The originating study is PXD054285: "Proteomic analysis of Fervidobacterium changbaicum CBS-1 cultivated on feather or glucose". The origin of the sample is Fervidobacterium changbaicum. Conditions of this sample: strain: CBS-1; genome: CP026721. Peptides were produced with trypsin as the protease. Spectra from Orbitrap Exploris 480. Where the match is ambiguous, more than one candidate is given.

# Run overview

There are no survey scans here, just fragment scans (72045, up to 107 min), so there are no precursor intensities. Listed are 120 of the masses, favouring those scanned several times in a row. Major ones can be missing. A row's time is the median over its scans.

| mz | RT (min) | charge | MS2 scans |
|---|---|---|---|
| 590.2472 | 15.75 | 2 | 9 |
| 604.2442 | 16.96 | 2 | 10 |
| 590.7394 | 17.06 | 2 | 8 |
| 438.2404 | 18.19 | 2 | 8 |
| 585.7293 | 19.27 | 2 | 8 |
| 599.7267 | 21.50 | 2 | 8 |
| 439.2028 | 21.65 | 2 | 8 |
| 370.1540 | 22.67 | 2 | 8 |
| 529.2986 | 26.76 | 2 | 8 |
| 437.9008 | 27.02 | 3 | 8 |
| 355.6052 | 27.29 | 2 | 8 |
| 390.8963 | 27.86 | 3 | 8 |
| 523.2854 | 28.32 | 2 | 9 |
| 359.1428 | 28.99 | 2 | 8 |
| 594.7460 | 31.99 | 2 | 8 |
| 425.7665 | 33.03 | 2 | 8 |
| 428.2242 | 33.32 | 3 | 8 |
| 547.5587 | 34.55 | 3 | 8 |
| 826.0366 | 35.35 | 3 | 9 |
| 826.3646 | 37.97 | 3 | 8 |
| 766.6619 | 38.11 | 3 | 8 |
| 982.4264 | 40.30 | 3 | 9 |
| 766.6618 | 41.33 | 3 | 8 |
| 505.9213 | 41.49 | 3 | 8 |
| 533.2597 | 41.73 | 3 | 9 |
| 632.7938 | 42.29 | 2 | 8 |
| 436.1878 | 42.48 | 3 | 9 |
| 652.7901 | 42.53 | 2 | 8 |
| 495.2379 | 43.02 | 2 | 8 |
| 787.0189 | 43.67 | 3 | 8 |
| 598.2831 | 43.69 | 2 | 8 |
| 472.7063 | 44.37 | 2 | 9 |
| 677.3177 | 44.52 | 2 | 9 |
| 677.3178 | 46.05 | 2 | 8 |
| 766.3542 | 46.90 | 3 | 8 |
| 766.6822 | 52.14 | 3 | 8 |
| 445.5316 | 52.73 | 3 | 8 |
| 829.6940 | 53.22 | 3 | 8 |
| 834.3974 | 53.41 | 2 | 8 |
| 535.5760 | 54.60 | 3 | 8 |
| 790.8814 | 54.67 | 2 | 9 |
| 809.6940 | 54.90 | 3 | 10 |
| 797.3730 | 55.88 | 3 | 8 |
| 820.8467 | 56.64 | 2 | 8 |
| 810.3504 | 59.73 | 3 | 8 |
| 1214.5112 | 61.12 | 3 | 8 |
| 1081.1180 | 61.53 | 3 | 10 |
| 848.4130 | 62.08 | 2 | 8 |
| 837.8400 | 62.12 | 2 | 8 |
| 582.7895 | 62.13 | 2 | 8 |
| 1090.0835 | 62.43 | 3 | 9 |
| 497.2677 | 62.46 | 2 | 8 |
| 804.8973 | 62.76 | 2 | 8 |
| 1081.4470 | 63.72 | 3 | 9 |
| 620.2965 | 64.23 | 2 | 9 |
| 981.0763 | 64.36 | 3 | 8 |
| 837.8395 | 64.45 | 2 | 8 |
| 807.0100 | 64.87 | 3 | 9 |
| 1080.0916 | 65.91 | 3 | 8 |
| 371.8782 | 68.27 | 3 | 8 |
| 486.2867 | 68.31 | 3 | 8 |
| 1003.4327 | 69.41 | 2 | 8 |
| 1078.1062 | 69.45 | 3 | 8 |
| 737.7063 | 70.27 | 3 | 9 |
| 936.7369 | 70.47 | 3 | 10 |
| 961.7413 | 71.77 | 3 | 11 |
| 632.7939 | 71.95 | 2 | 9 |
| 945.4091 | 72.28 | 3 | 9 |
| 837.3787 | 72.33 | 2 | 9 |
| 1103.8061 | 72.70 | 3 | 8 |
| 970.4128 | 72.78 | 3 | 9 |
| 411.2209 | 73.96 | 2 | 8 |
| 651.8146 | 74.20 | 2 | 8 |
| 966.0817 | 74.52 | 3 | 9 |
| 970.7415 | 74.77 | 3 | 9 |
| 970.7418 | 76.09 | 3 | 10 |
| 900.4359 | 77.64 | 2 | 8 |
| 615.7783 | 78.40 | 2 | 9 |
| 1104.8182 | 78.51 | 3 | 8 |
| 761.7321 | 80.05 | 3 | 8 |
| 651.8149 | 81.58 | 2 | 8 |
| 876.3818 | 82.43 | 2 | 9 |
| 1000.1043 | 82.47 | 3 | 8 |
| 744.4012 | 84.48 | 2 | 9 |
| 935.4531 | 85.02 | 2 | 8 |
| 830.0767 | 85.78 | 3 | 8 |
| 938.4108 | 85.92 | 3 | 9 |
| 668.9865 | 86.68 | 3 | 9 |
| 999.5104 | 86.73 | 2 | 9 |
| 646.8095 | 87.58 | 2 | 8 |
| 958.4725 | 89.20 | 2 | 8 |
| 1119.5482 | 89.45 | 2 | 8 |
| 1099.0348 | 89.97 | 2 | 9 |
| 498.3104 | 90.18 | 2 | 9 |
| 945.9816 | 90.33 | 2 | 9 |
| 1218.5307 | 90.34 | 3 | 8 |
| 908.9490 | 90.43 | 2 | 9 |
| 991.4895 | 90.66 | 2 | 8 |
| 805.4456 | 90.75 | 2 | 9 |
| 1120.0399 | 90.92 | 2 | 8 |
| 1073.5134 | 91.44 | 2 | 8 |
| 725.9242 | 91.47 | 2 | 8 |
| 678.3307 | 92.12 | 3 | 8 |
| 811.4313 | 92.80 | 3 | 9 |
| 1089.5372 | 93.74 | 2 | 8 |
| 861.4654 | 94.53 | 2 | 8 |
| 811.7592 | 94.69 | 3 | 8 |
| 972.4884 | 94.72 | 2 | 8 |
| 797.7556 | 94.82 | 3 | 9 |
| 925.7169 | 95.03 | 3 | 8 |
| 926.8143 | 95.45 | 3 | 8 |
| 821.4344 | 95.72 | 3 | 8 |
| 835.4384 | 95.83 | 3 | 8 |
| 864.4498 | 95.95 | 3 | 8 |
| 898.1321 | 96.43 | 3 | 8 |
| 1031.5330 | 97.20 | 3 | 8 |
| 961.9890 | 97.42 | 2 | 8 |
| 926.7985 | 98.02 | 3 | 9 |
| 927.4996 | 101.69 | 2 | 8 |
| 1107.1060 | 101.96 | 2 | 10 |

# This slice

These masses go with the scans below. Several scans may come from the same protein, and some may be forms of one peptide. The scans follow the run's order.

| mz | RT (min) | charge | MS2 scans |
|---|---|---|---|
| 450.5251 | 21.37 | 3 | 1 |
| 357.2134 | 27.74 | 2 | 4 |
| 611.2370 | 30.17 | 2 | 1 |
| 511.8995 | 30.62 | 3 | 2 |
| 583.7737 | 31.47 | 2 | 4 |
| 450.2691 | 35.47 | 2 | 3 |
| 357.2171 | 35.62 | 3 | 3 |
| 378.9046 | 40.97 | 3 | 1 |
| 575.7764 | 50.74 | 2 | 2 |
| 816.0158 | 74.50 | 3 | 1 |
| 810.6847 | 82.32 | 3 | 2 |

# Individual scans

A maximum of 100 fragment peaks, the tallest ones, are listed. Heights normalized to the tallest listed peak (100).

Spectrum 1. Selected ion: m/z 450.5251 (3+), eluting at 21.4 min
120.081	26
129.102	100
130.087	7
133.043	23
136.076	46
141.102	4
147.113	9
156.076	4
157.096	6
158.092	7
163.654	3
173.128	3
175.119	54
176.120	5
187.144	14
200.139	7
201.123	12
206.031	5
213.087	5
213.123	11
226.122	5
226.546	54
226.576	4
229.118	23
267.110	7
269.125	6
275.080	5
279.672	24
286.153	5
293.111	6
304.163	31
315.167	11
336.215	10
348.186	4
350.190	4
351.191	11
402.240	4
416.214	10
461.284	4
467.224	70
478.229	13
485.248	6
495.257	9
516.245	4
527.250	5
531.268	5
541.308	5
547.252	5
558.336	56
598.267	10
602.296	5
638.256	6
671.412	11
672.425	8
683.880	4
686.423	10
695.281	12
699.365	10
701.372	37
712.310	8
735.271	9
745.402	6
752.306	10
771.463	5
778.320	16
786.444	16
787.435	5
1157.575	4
Assigned peaks:
467.224 y3
175.119 y1
136.076 imm Y
304.163 y2
133.043 imm C(cam)
478.229 b4
695.281 y5-17
315.167 b3
752.306 b6
598.267 y4
735.271 b6-17
712.310 y5
158.092 y1-17
638.256 b5
286.153 y2-18
First choice: KGEYC[+57.0215]NMYER
Probability correct: 99%
Could also be: n/a

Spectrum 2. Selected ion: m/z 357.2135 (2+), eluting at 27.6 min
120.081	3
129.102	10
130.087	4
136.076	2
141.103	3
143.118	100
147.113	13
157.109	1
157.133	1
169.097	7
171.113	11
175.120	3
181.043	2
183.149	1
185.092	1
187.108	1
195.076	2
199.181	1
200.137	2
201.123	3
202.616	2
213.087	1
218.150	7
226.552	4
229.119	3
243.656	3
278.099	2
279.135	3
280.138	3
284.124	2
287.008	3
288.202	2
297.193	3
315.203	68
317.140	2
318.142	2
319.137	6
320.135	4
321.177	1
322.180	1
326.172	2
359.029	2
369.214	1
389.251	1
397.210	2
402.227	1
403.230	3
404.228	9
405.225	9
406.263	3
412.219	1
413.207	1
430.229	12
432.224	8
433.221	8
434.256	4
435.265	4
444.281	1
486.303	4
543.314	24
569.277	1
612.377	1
Assigned peaks:
143.118 a2
315.203 y3
543.314 y5
147.113 y1
430.229 y4
171.113 b2
129.102 y1-18
169.097 int(PA)
218.150 y2
130.087 y1-17
229.119 int(ID)
141.103 int(PA-28)
201.123 y2-17
297.193 y3-18
284.124 int(DPA)
326.172 int(IDP)
397.210 int(IDPA)
200.137 y2-18
213.087 int(DP)
412.219 y4-18
413.207 y4-17
185.092 int(DP-28)
First choice: GIIDPAK
Probability correct: 90%
Could also be: n/a

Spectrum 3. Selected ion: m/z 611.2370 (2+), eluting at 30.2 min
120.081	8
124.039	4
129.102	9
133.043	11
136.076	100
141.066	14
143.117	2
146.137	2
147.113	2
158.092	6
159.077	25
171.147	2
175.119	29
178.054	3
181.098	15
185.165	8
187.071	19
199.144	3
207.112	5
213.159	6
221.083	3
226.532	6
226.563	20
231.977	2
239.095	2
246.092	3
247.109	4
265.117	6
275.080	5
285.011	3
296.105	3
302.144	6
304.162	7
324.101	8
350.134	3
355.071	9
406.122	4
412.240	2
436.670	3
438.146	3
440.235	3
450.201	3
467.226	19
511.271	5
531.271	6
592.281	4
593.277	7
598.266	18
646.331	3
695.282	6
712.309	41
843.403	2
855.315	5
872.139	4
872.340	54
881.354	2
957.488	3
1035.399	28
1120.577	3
Against scan 1, the neutral mass is about 128.09 Da lighter. The peaks in common include that scan's y1, y2, y3, y4 and y5. Moved by the same mass: scan 1's b3 to 187.071 (b2 here), b4 to 350.134 (b3 here).
Assigned peaks:
136.076 imm Y
872.340 y6
712.309 y5
175.119 y1
1035.399 y7
159.077 a2
467.226 y3
187.071 b2
598.266 y4
133.043 imm C(cam)
324.101 int(YC[+57.0215])
304.162 y2
158.092 y1-17
695.282 y5-17
855.315 y6-17
275.080 int(C[+57.0215]N)
406.122 int(C[+57.0215]NM)
436.670 y6^2
296.105 int(YC[+57.0215]-28)
350.134 b3
450.201 y3-17
246.092 int(NM)
438.146 int(YC[+57.0215]N)
First choice: GEYC[+57.0215]NMYER
Probability correct: 99%
Could also be: n/a

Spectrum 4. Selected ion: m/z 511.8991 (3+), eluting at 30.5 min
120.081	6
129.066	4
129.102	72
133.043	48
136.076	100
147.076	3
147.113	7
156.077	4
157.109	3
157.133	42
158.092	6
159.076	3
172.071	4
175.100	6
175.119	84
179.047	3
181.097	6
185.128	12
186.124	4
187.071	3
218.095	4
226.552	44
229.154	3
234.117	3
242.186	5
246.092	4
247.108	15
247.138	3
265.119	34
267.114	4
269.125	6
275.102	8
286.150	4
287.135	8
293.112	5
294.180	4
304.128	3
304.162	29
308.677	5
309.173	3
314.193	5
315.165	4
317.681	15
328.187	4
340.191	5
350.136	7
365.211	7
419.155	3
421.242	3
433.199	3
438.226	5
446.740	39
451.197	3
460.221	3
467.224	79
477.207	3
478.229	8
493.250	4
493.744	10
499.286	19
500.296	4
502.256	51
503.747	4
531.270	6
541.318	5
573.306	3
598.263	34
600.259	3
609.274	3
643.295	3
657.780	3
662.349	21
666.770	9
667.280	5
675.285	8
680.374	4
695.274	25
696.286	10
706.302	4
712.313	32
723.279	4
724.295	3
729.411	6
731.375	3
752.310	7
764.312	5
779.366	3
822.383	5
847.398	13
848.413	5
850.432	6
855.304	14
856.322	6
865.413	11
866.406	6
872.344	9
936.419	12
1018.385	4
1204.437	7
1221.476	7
Relative to scan 1, this peptide measures about 184.12 Da heavier. Recurring here: that scan's y1, y2, y3, y4 and y5. Moved by the same mass: that scan's b3 to 499.286 (b5 here), b4 to 662.349 (b6 here), b5 to 822.383 (b7 here), b6 to 936.419 (b8 here).
Assigned peaks:
136.076 imm Y
175.119 y1
467.224 y3
133.043 imm C(cam)
157.133 a2
265.119 int(EY-28)
598.263 y4
712.313 y5
304.162 y2
695.274 y5-17
662.349 b6
499.286 b5
855.304 y6-17
185.128 b2
936.419 b8
666.770 y10-17^2
872.344 y6
675.285 y10^2
287.135 y2-17
275.102 int(EY-18)
478.229 int(KGEY)
350.136 int(GEY)
1204.437 y9-17
1221.476 y9
158.092 y1-17
293.112 int(EY)
242.186 int(LK)
822.383 b7
315.165 int(KGE)
1018.385 y7-17
218.095 int(NM-28)
186.124 int(KG)
246.092 int(NM)
286.150 y2-18
187.071 int(GE)
159.076 int(GE-28)
234.117 y3^2
157.109 y1-18
First choice: ALKGEYC[+57.0215]NMYER
Probability correct: 99%
Could also be: n/a

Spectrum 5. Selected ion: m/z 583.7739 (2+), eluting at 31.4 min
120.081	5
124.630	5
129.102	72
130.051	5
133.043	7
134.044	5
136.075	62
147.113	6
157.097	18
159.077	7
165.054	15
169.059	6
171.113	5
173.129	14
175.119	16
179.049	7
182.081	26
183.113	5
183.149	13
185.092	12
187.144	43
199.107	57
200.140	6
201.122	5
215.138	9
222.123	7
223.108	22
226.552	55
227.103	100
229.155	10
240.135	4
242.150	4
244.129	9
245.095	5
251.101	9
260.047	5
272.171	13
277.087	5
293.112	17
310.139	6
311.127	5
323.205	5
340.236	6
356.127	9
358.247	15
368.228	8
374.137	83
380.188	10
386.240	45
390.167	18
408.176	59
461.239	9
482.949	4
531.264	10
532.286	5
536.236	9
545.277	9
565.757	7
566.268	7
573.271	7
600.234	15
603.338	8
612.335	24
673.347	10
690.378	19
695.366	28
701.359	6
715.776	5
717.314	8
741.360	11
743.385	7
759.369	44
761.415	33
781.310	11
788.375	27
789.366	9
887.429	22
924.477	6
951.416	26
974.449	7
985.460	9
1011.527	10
Assigned peaks:
374.137 int(PEM[+15.9949])
136.075 imm Y
408.176 y3
386.240 b4
759.369 b7
182.081 y1
612.335 b6
390.167 y3-18
293.112 y2-18
358.247 a4
600.234 int(PEM[+15.9949]PE)
741.360 b7-18
781.310 y6
380.188 b7^2
356.127 int(PEM[+15.9949]-18)
985.460 b9
368.228 b4-18
974.449 y9-64
200.140 b2
311.127 y2
183.113 b2-17
242.150 b5^2
First choice: KASVPEM[+15.9949]PEY
Probability correct: 99%
Could also be: n/a
Probably co-isolated: GVSYASATNAVK/2 at m/z 584.30, with y1 147.113, b2 157.097, b3 244.129, y7 690.378, y8 761.415, y9 924.477

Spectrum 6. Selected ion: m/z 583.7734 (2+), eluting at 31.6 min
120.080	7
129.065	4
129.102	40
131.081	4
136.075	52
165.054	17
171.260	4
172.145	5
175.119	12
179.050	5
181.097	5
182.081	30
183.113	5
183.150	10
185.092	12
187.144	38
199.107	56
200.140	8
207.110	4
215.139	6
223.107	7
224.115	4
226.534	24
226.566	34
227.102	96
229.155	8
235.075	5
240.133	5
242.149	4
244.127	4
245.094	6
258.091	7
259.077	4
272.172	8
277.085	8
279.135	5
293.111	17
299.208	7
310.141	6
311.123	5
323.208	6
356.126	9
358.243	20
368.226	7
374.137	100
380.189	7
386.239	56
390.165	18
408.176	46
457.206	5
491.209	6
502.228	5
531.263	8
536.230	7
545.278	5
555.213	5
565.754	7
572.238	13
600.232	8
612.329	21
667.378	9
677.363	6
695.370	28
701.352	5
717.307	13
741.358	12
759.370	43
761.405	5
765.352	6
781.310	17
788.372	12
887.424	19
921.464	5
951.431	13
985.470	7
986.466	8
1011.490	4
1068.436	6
Same precursor as scan 5 and at about the same time. The peaks in common include scan 5's b6, b7, b7^2, b9, y1, y2, y3 and y6.
Assigned peaks:
374.137 int(PEM[+15.9949])
386.239 b4
136.075 imm Y
408.176 y3
759.370 b7
182.081 y1
695.370 b7-64
612.329 b6
358.243 a4
390.165 y3-18
293.111 y2-18
781.310 y6
717.307 y6-64
741.358 b7-18
356.126 int(PEM[+15.9949]-18)
986.466 b9+i
200.140 b2
600.232 int(PEM[+15.9949]PE)
368.226 b4-18
985.470 b9
380.189 b7^2
491.209 y4-64
555.213 y4
183.113 b2-17
921.464 b9-64
311.123 y2
172.145 a2
242.149 b5^2
First choice: KASVPEM[+15.9949]PEY
Probability correct: 99%
Could also be: n/a

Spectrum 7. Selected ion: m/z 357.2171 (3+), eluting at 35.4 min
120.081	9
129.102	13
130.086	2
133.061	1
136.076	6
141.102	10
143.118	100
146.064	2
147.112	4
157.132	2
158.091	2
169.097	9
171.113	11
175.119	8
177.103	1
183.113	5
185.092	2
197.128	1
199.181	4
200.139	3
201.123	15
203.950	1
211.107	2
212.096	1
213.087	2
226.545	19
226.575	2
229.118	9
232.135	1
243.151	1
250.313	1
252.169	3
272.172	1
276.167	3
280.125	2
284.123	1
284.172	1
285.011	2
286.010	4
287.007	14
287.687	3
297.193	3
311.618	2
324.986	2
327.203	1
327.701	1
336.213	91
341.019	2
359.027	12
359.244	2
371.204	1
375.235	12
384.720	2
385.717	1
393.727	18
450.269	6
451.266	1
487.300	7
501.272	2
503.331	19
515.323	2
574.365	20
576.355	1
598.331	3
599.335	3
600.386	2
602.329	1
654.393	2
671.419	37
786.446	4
Compared with scan 2, the neutral mass is about 356.22 Da heavier. Recurring here: that scan's b2. Moved by the same mass: scan 2's y1 to 503.331 (y4 here), y2 to 574.365 (y5 here), y3 to 671.419 (y6 here), y4 to 786.446 (y7 here).
Assigned peaks:
143.118 a2
336.213 y6^2
671.419 y6
574.365 y5
503.331 y4
393.727 y7^2
201.123 int(VT)
375.235 y3
171.113 b2
141.102 int(PA-28)
169.097 int(PA)
229.118 int(ID)
175.119 y1
450.269 y8^2
183.113 int(VT-18)
786.446 y7
287.687 y5^2
276.167 y2
200.139 int(AK)
252.169 y4^2
297.193 int(PAK)
213.087 int(DP)
654.393 y6-17
185.092 int(DP-28)
384.720 y7-18^2
158.091 y1-17
327.701 y6-17^2
284.123 int(DPA)
First choice: GIIDPAKVTR
Probability correct: 99%
Could also be: n/a

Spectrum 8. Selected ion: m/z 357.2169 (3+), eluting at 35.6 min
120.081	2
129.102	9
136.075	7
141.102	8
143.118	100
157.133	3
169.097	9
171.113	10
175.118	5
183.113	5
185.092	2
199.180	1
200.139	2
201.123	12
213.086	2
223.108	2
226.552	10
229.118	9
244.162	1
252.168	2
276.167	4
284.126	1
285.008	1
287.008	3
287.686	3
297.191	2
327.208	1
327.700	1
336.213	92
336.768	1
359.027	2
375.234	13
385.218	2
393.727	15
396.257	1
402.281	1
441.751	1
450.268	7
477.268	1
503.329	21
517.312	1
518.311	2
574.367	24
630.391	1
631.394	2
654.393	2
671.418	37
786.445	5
The same precursor as scan 7 and at about the same time. The peaks in common include scan 7's y4^2, y5, y5^2, y6, y6^2, y7, y7^2 and y8^2.
Assigned peaks:
143.118 a2
336.213 y6^2
671.418 y6
574.367 y5
503.329 y4
393.727 y7^2
375.234 y3
201.123 int(VT)
171.113 b2
229.118 int(ID)
169.097 int(PA)
141.102 int(PA-28)
450.268 y8^2
786.445 y7
175.118 y1
183.113 int(VT-18)
276.167 y2
287.686 y5^2
213.086 int(DP)
297.191 int(PAK)
185.092 int(DP-28)
252.168 y4^2
385.218 y7-17^2
654.393 y6-17
200.139 int(AK)
327.700 y6-17^2
396.257 int(PAKV)
327.208 y6-18^2
441.751 y8-17^2
284.126 int(DPA)
First choice: GIIDPAKVTR
Probability correct: 99%
Could also be: n/a

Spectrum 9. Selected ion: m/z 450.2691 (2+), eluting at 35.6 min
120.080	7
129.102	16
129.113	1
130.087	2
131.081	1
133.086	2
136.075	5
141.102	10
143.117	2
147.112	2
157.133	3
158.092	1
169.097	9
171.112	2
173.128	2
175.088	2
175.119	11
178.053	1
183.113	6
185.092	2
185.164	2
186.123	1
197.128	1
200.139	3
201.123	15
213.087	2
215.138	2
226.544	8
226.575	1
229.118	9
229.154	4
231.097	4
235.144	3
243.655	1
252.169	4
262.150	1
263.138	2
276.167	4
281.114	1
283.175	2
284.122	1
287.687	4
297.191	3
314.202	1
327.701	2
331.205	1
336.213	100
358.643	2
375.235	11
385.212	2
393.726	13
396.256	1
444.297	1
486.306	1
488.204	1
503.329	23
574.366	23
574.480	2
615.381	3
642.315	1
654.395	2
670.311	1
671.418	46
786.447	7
Relative to scan 8, the neutral mass is about 170.11 Da lighter. The peaks in common include that scan's y4, y4^2, y5, y5^2, y6, y6^2, y7 and y7^2.
Assigned peaks:
336.213 y6^2
671.418 y6
574.366 y5
503.329 y4
201.123 a2
393.726 y7^2
175.119 y1
375.235 y3
141.102 int(PA-28)
229.118 b2
169.097 int(PA)
786.447 y7
287.687 y5^2
276.167 y2
252.169 y4^2
297.191 int(PAK)
200.139 int(AK)
385.212 y7-17^2
654.395 y6-17
185.092 int(DP-28)
213.087 int(DP)
327.701 y6-17^2
158.092 y1-17
129.113 imm R
243.655 y4-17^2
284.122 int(DPA)
486.306 y4-17
First choice: IDPAKVTR
Probability correct: 99%
Could also be: n/a

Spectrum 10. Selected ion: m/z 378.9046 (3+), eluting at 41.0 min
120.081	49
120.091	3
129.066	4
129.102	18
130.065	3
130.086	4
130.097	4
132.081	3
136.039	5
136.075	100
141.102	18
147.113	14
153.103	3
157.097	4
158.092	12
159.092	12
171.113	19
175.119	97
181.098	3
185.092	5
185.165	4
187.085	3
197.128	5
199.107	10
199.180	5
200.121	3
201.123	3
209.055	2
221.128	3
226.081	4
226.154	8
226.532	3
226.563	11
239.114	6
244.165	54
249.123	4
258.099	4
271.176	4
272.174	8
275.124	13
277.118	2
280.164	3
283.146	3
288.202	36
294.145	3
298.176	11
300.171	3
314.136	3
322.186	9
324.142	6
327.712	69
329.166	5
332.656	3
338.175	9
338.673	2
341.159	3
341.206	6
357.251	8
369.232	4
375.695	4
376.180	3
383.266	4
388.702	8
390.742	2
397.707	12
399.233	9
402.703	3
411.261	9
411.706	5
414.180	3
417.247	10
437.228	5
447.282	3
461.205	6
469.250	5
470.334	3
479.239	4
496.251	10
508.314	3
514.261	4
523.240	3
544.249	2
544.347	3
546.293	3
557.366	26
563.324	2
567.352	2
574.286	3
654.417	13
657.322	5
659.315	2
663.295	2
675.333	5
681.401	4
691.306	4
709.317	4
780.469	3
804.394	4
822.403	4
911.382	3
Assigned peaks:
129.102 y1-18
147.113 y1
341.206 y6^2
129.066 b2
130.086 y1-17
681.401 y6
201.123 y2-17
780.469 y7
447.282 y8^2
544.347 y5
390.742 y7^2
First choice: GAIIVHNVLAK
Probability correct: 80%
Could also be: n/a

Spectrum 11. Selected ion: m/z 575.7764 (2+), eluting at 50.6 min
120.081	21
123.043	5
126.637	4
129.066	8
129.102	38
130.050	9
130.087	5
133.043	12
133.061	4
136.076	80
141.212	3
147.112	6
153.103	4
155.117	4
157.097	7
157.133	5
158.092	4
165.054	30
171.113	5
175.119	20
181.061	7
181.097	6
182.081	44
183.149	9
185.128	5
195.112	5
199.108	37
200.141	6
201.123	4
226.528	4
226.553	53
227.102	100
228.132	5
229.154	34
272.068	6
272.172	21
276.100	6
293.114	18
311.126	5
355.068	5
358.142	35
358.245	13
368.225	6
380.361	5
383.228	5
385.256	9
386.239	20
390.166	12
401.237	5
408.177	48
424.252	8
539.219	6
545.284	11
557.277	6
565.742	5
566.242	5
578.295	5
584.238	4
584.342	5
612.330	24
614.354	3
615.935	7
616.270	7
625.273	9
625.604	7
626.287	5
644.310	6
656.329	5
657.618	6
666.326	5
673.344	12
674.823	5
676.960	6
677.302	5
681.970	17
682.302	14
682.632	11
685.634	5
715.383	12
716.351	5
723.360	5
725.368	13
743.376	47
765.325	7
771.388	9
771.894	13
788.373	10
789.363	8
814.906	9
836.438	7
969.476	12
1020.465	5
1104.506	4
Against scan 6, the neutral mass is about 15.99 Da lighter. Shared peaks include that scan's b2, b4, b6, y1, y2 and y3. Moved by the same mass: that scan's b7 to 743.376, b9 to 969.476, y4 to 539.219, y6 to 765.325.
Assigned peaks:
136.076 imm Y
408.177 y3
743.376 b7
182.081 y1
358.142 int(PEM)
612.330 b6
386.239 b4
293.114 y2-18
358.245 a4
725.368 b7-18
969.476 b9
715.383 a7
390.166 y3-18
765.325 y6
200.141 b2
368.225 b4-18
539.219 y4
584.342 a6
311.126 y2
584.238 int(PEMPE)
First choice: KASVPEMPEY
Probability correct: 99%
Could also be: n/a

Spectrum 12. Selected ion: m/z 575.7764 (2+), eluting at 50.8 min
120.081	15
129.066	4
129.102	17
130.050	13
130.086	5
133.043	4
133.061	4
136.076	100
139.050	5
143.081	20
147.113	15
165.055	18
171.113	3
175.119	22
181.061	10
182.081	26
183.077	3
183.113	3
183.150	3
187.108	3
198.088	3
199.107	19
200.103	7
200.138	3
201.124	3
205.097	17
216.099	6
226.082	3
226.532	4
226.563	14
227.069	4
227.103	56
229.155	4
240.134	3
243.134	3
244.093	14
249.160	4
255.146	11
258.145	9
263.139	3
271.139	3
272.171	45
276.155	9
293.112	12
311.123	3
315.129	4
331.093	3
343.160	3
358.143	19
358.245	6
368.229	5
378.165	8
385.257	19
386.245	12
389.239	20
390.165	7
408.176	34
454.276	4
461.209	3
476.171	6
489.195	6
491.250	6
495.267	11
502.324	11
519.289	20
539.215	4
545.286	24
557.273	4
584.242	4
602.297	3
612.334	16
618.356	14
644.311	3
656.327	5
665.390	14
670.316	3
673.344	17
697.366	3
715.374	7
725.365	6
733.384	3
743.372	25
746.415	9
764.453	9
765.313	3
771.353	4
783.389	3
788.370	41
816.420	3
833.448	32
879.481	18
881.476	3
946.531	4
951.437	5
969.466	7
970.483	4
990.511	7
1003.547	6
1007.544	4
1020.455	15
Same precursor as scan 11 and at about the same time. Recurring here: scan 11's b6, b7, b9, y1, y2, y3, y4 and y6.
Assigned peaks:
136.076 imm Y
408.176 y3
182.081 y1
743.372 b7
358.143 int(PEM)
612.334 b6
293.112 y2-18
386.245 b4
258.145 int(ASV)
390.165 y3-18
969.466 b9
725.365 b7-18
358.245 a4
368.229 b4-18
539.215 y4
240.134 int(ASV-18)
200.138 b2
183.113 b2-17
311.123 y2
765.313 y6
First choice: KASVPEMPEY
Probability correct: 99%
Could also be: n/a

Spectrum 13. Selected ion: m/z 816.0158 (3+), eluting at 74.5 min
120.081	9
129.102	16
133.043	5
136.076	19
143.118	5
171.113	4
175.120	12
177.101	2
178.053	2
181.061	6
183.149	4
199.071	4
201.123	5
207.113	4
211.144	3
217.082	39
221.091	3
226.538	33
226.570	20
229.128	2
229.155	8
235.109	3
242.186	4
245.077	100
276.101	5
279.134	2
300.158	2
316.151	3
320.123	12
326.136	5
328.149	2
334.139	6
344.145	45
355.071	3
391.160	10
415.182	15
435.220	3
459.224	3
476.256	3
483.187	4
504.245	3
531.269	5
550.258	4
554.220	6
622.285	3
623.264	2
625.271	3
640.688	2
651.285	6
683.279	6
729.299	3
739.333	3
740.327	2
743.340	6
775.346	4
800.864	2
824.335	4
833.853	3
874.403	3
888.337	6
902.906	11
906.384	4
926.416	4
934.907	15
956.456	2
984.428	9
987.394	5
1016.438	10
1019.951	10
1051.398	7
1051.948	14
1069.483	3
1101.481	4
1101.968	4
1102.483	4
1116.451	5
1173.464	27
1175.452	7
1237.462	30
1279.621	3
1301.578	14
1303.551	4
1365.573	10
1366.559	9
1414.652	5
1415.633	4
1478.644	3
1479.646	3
Assigned peaks:
245.077 b2
344.145 b3
217.082 a2
1237.462 y9
1173.464 y9-64
136.076 imm Y
934.907 y15^2
415.182 b4
1051.948 y17^2
175.120 y1
320.123 int(GFD)
902.906 y15-64^2
1016.438 y16^2
1019.951 y17-64^2
391.160 int(GFDA)
1365.573 y10
120.081 imm F
984.428 y16-64^2
1051.398 y7
743.340 y12-64^2
888.337 y6
683.279 y10^2
334.139 int(FDA)
651.285 y10-64^2
133.043 imm C(cam)
1414.652 y11-64
143.118 int(VA-28)
326.136 b3-18
987.394 y7-64
207.113 int(AY-28)
171.113 int(VA)
906.384 y14^2
483.187 int(YGFD)
242.186 int(LK)
1101.481 y18^2
775.346 y12^2
824.335 y13-17^2
550.258 y4-64
235.109 int(AY)
1479.646 y11+i
1069.483 y18-64^2
1478.644 y11
221.091 int(YG)
316.151 a3
300.158 int(EVA)
First choice: DEVAYGFDALKGEYC[+57.0215]NM[+15.9949]YER
Probability correct: 99%
Could also be: n/a

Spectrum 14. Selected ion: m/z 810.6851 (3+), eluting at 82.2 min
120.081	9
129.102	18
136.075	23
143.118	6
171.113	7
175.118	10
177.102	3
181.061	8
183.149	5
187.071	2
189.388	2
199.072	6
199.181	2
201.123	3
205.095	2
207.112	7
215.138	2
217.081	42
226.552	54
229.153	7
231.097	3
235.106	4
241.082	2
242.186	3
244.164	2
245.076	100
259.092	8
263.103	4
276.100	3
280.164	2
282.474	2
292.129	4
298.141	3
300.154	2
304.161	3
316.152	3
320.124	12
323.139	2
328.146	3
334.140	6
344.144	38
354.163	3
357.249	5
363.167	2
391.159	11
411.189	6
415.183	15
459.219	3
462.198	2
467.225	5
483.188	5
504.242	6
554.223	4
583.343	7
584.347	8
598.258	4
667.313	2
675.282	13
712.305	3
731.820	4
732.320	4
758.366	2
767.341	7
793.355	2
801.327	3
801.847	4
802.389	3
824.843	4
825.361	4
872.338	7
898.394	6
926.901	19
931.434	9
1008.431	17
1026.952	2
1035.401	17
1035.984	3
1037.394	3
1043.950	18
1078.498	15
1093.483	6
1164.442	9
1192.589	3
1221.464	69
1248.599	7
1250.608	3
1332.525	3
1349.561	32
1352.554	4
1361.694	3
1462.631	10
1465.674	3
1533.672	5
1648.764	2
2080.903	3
Compared with scan 13, the neutral mass is about 15.99 Da lighter. The peaks in common include scan 13's b2, b3, b4 and y1. Moved by the same mass, divided by the ion's charge: scan 13's y6 to 872.338, y7 to 1035.401, y9 to 1221.464, y10 to 1349.561, y10^2 to 675.282.
Assigned peaks:
245.076 b2
1221.464 y9
217.081 a2
344.144 b3
1349.561 y10
136.075 imm Y
926.901 y15^2
1043.950 y17^2
1035.401 y7
1008.431 y16^2
415.183 b4
675.282 y10^2
320.124 int(GFD)
391.159 int(GFDA)
1462.631 y11
175.118 y1
1164.442 y8
120.081 imm F
872.338 y6
767.341 y12^2
207.112 int(AY-28)
171.113 int(VA)
898.394 y14^2
143.118 int(VA-28)
1093.483 y18^2
334.140 int(FDA)
1533.672 y12
483.188 int(YGFD)
467.225 y3
235.106 int(AY)
292.129 int(AYG)
598.258 y4
263.103 int(FD)
732.320 y11^2+i
731.820 y11^2
712.305 y5
177.102 int(GF-28)
304.161 y2
1332.525 y10-17
316.152 a3
242.186 int(LK)
300.154 int(EVA)
205.095 int(GF)
187.071 int(DA)
First choice: DEVAYGFDALKGEYC[+57.0215]NMYER
Probability correct: 99%
Could also be: n/a

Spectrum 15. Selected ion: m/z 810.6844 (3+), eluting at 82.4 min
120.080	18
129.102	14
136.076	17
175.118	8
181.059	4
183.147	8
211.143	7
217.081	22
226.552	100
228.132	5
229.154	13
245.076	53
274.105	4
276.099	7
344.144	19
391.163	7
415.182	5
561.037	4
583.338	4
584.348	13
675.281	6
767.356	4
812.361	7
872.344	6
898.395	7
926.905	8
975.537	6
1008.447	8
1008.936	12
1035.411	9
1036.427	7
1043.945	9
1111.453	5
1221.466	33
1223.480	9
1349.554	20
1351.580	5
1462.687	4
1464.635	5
The same precursor as scan 14 and at about the same time. Recurring here: scan 14's y9, y10, y10^2, y12^2, y14^2, y15^2, y16^2 and y17^2.
Assigned peaks:
245.076 b2
1221.466 y9
217.081 a2
1349.554 y10
344.144 b3
120.080 imm F
136.076 imm Y
1043.945 y17^2
1035.411 y7
175.118 y1
1008.447 y16^2
926.905 y15^2
898.395 y14^2
391.163 int(GFDA)
675.281 y10^2
872.344 y6
415.182 b4
767.356 y12^2
First choice: DEVAYGFDALKGEYC[+57.0215]NMYER
Probability correct: 99%
Could also be: n/a

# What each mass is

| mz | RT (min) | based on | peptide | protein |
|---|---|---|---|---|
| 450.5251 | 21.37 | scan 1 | KGEYC[+57.0215]NMYER | groL |
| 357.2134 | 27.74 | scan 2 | GIIDPAK | groL |
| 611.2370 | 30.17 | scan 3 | GEYC[+57.0215]NMYER | groL |
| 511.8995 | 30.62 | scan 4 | ALKGEYC[+57.0215]NMYER | groL |
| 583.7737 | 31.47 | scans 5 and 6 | KASVPEM[+15.9949]PEY | groL |
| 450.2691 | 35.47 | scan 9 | IDPAKVTR | groL |
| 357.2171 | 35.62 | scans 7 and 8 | GIIDPAKVTR | groL |
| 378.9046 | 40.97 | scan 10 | GAIIVHNVLAK (uncertain) | groL, if the peptide is right |
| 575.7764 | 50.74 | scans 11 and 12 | KASVPEMPEY | groL |
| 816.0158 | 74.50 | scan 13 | DEVAYGFDALKGEYC[+57.0215]NM[+15.9949]YER | groL |
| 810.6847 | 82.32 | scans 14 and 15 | DEVAYGFDALKGEYC[+57.0215]NMYER | groL |

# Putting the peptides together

- Scans 1, 2, 3, 4, 5, 6, 7, 8, 9, 11, 12, 13, 14 and 15: 8 peptides of Chaperonin GroEL (groL, A0ABX5QTC8). These scans cover residues 472-501 and 529-538 of its 538 residues. Scan 10 may belong here too.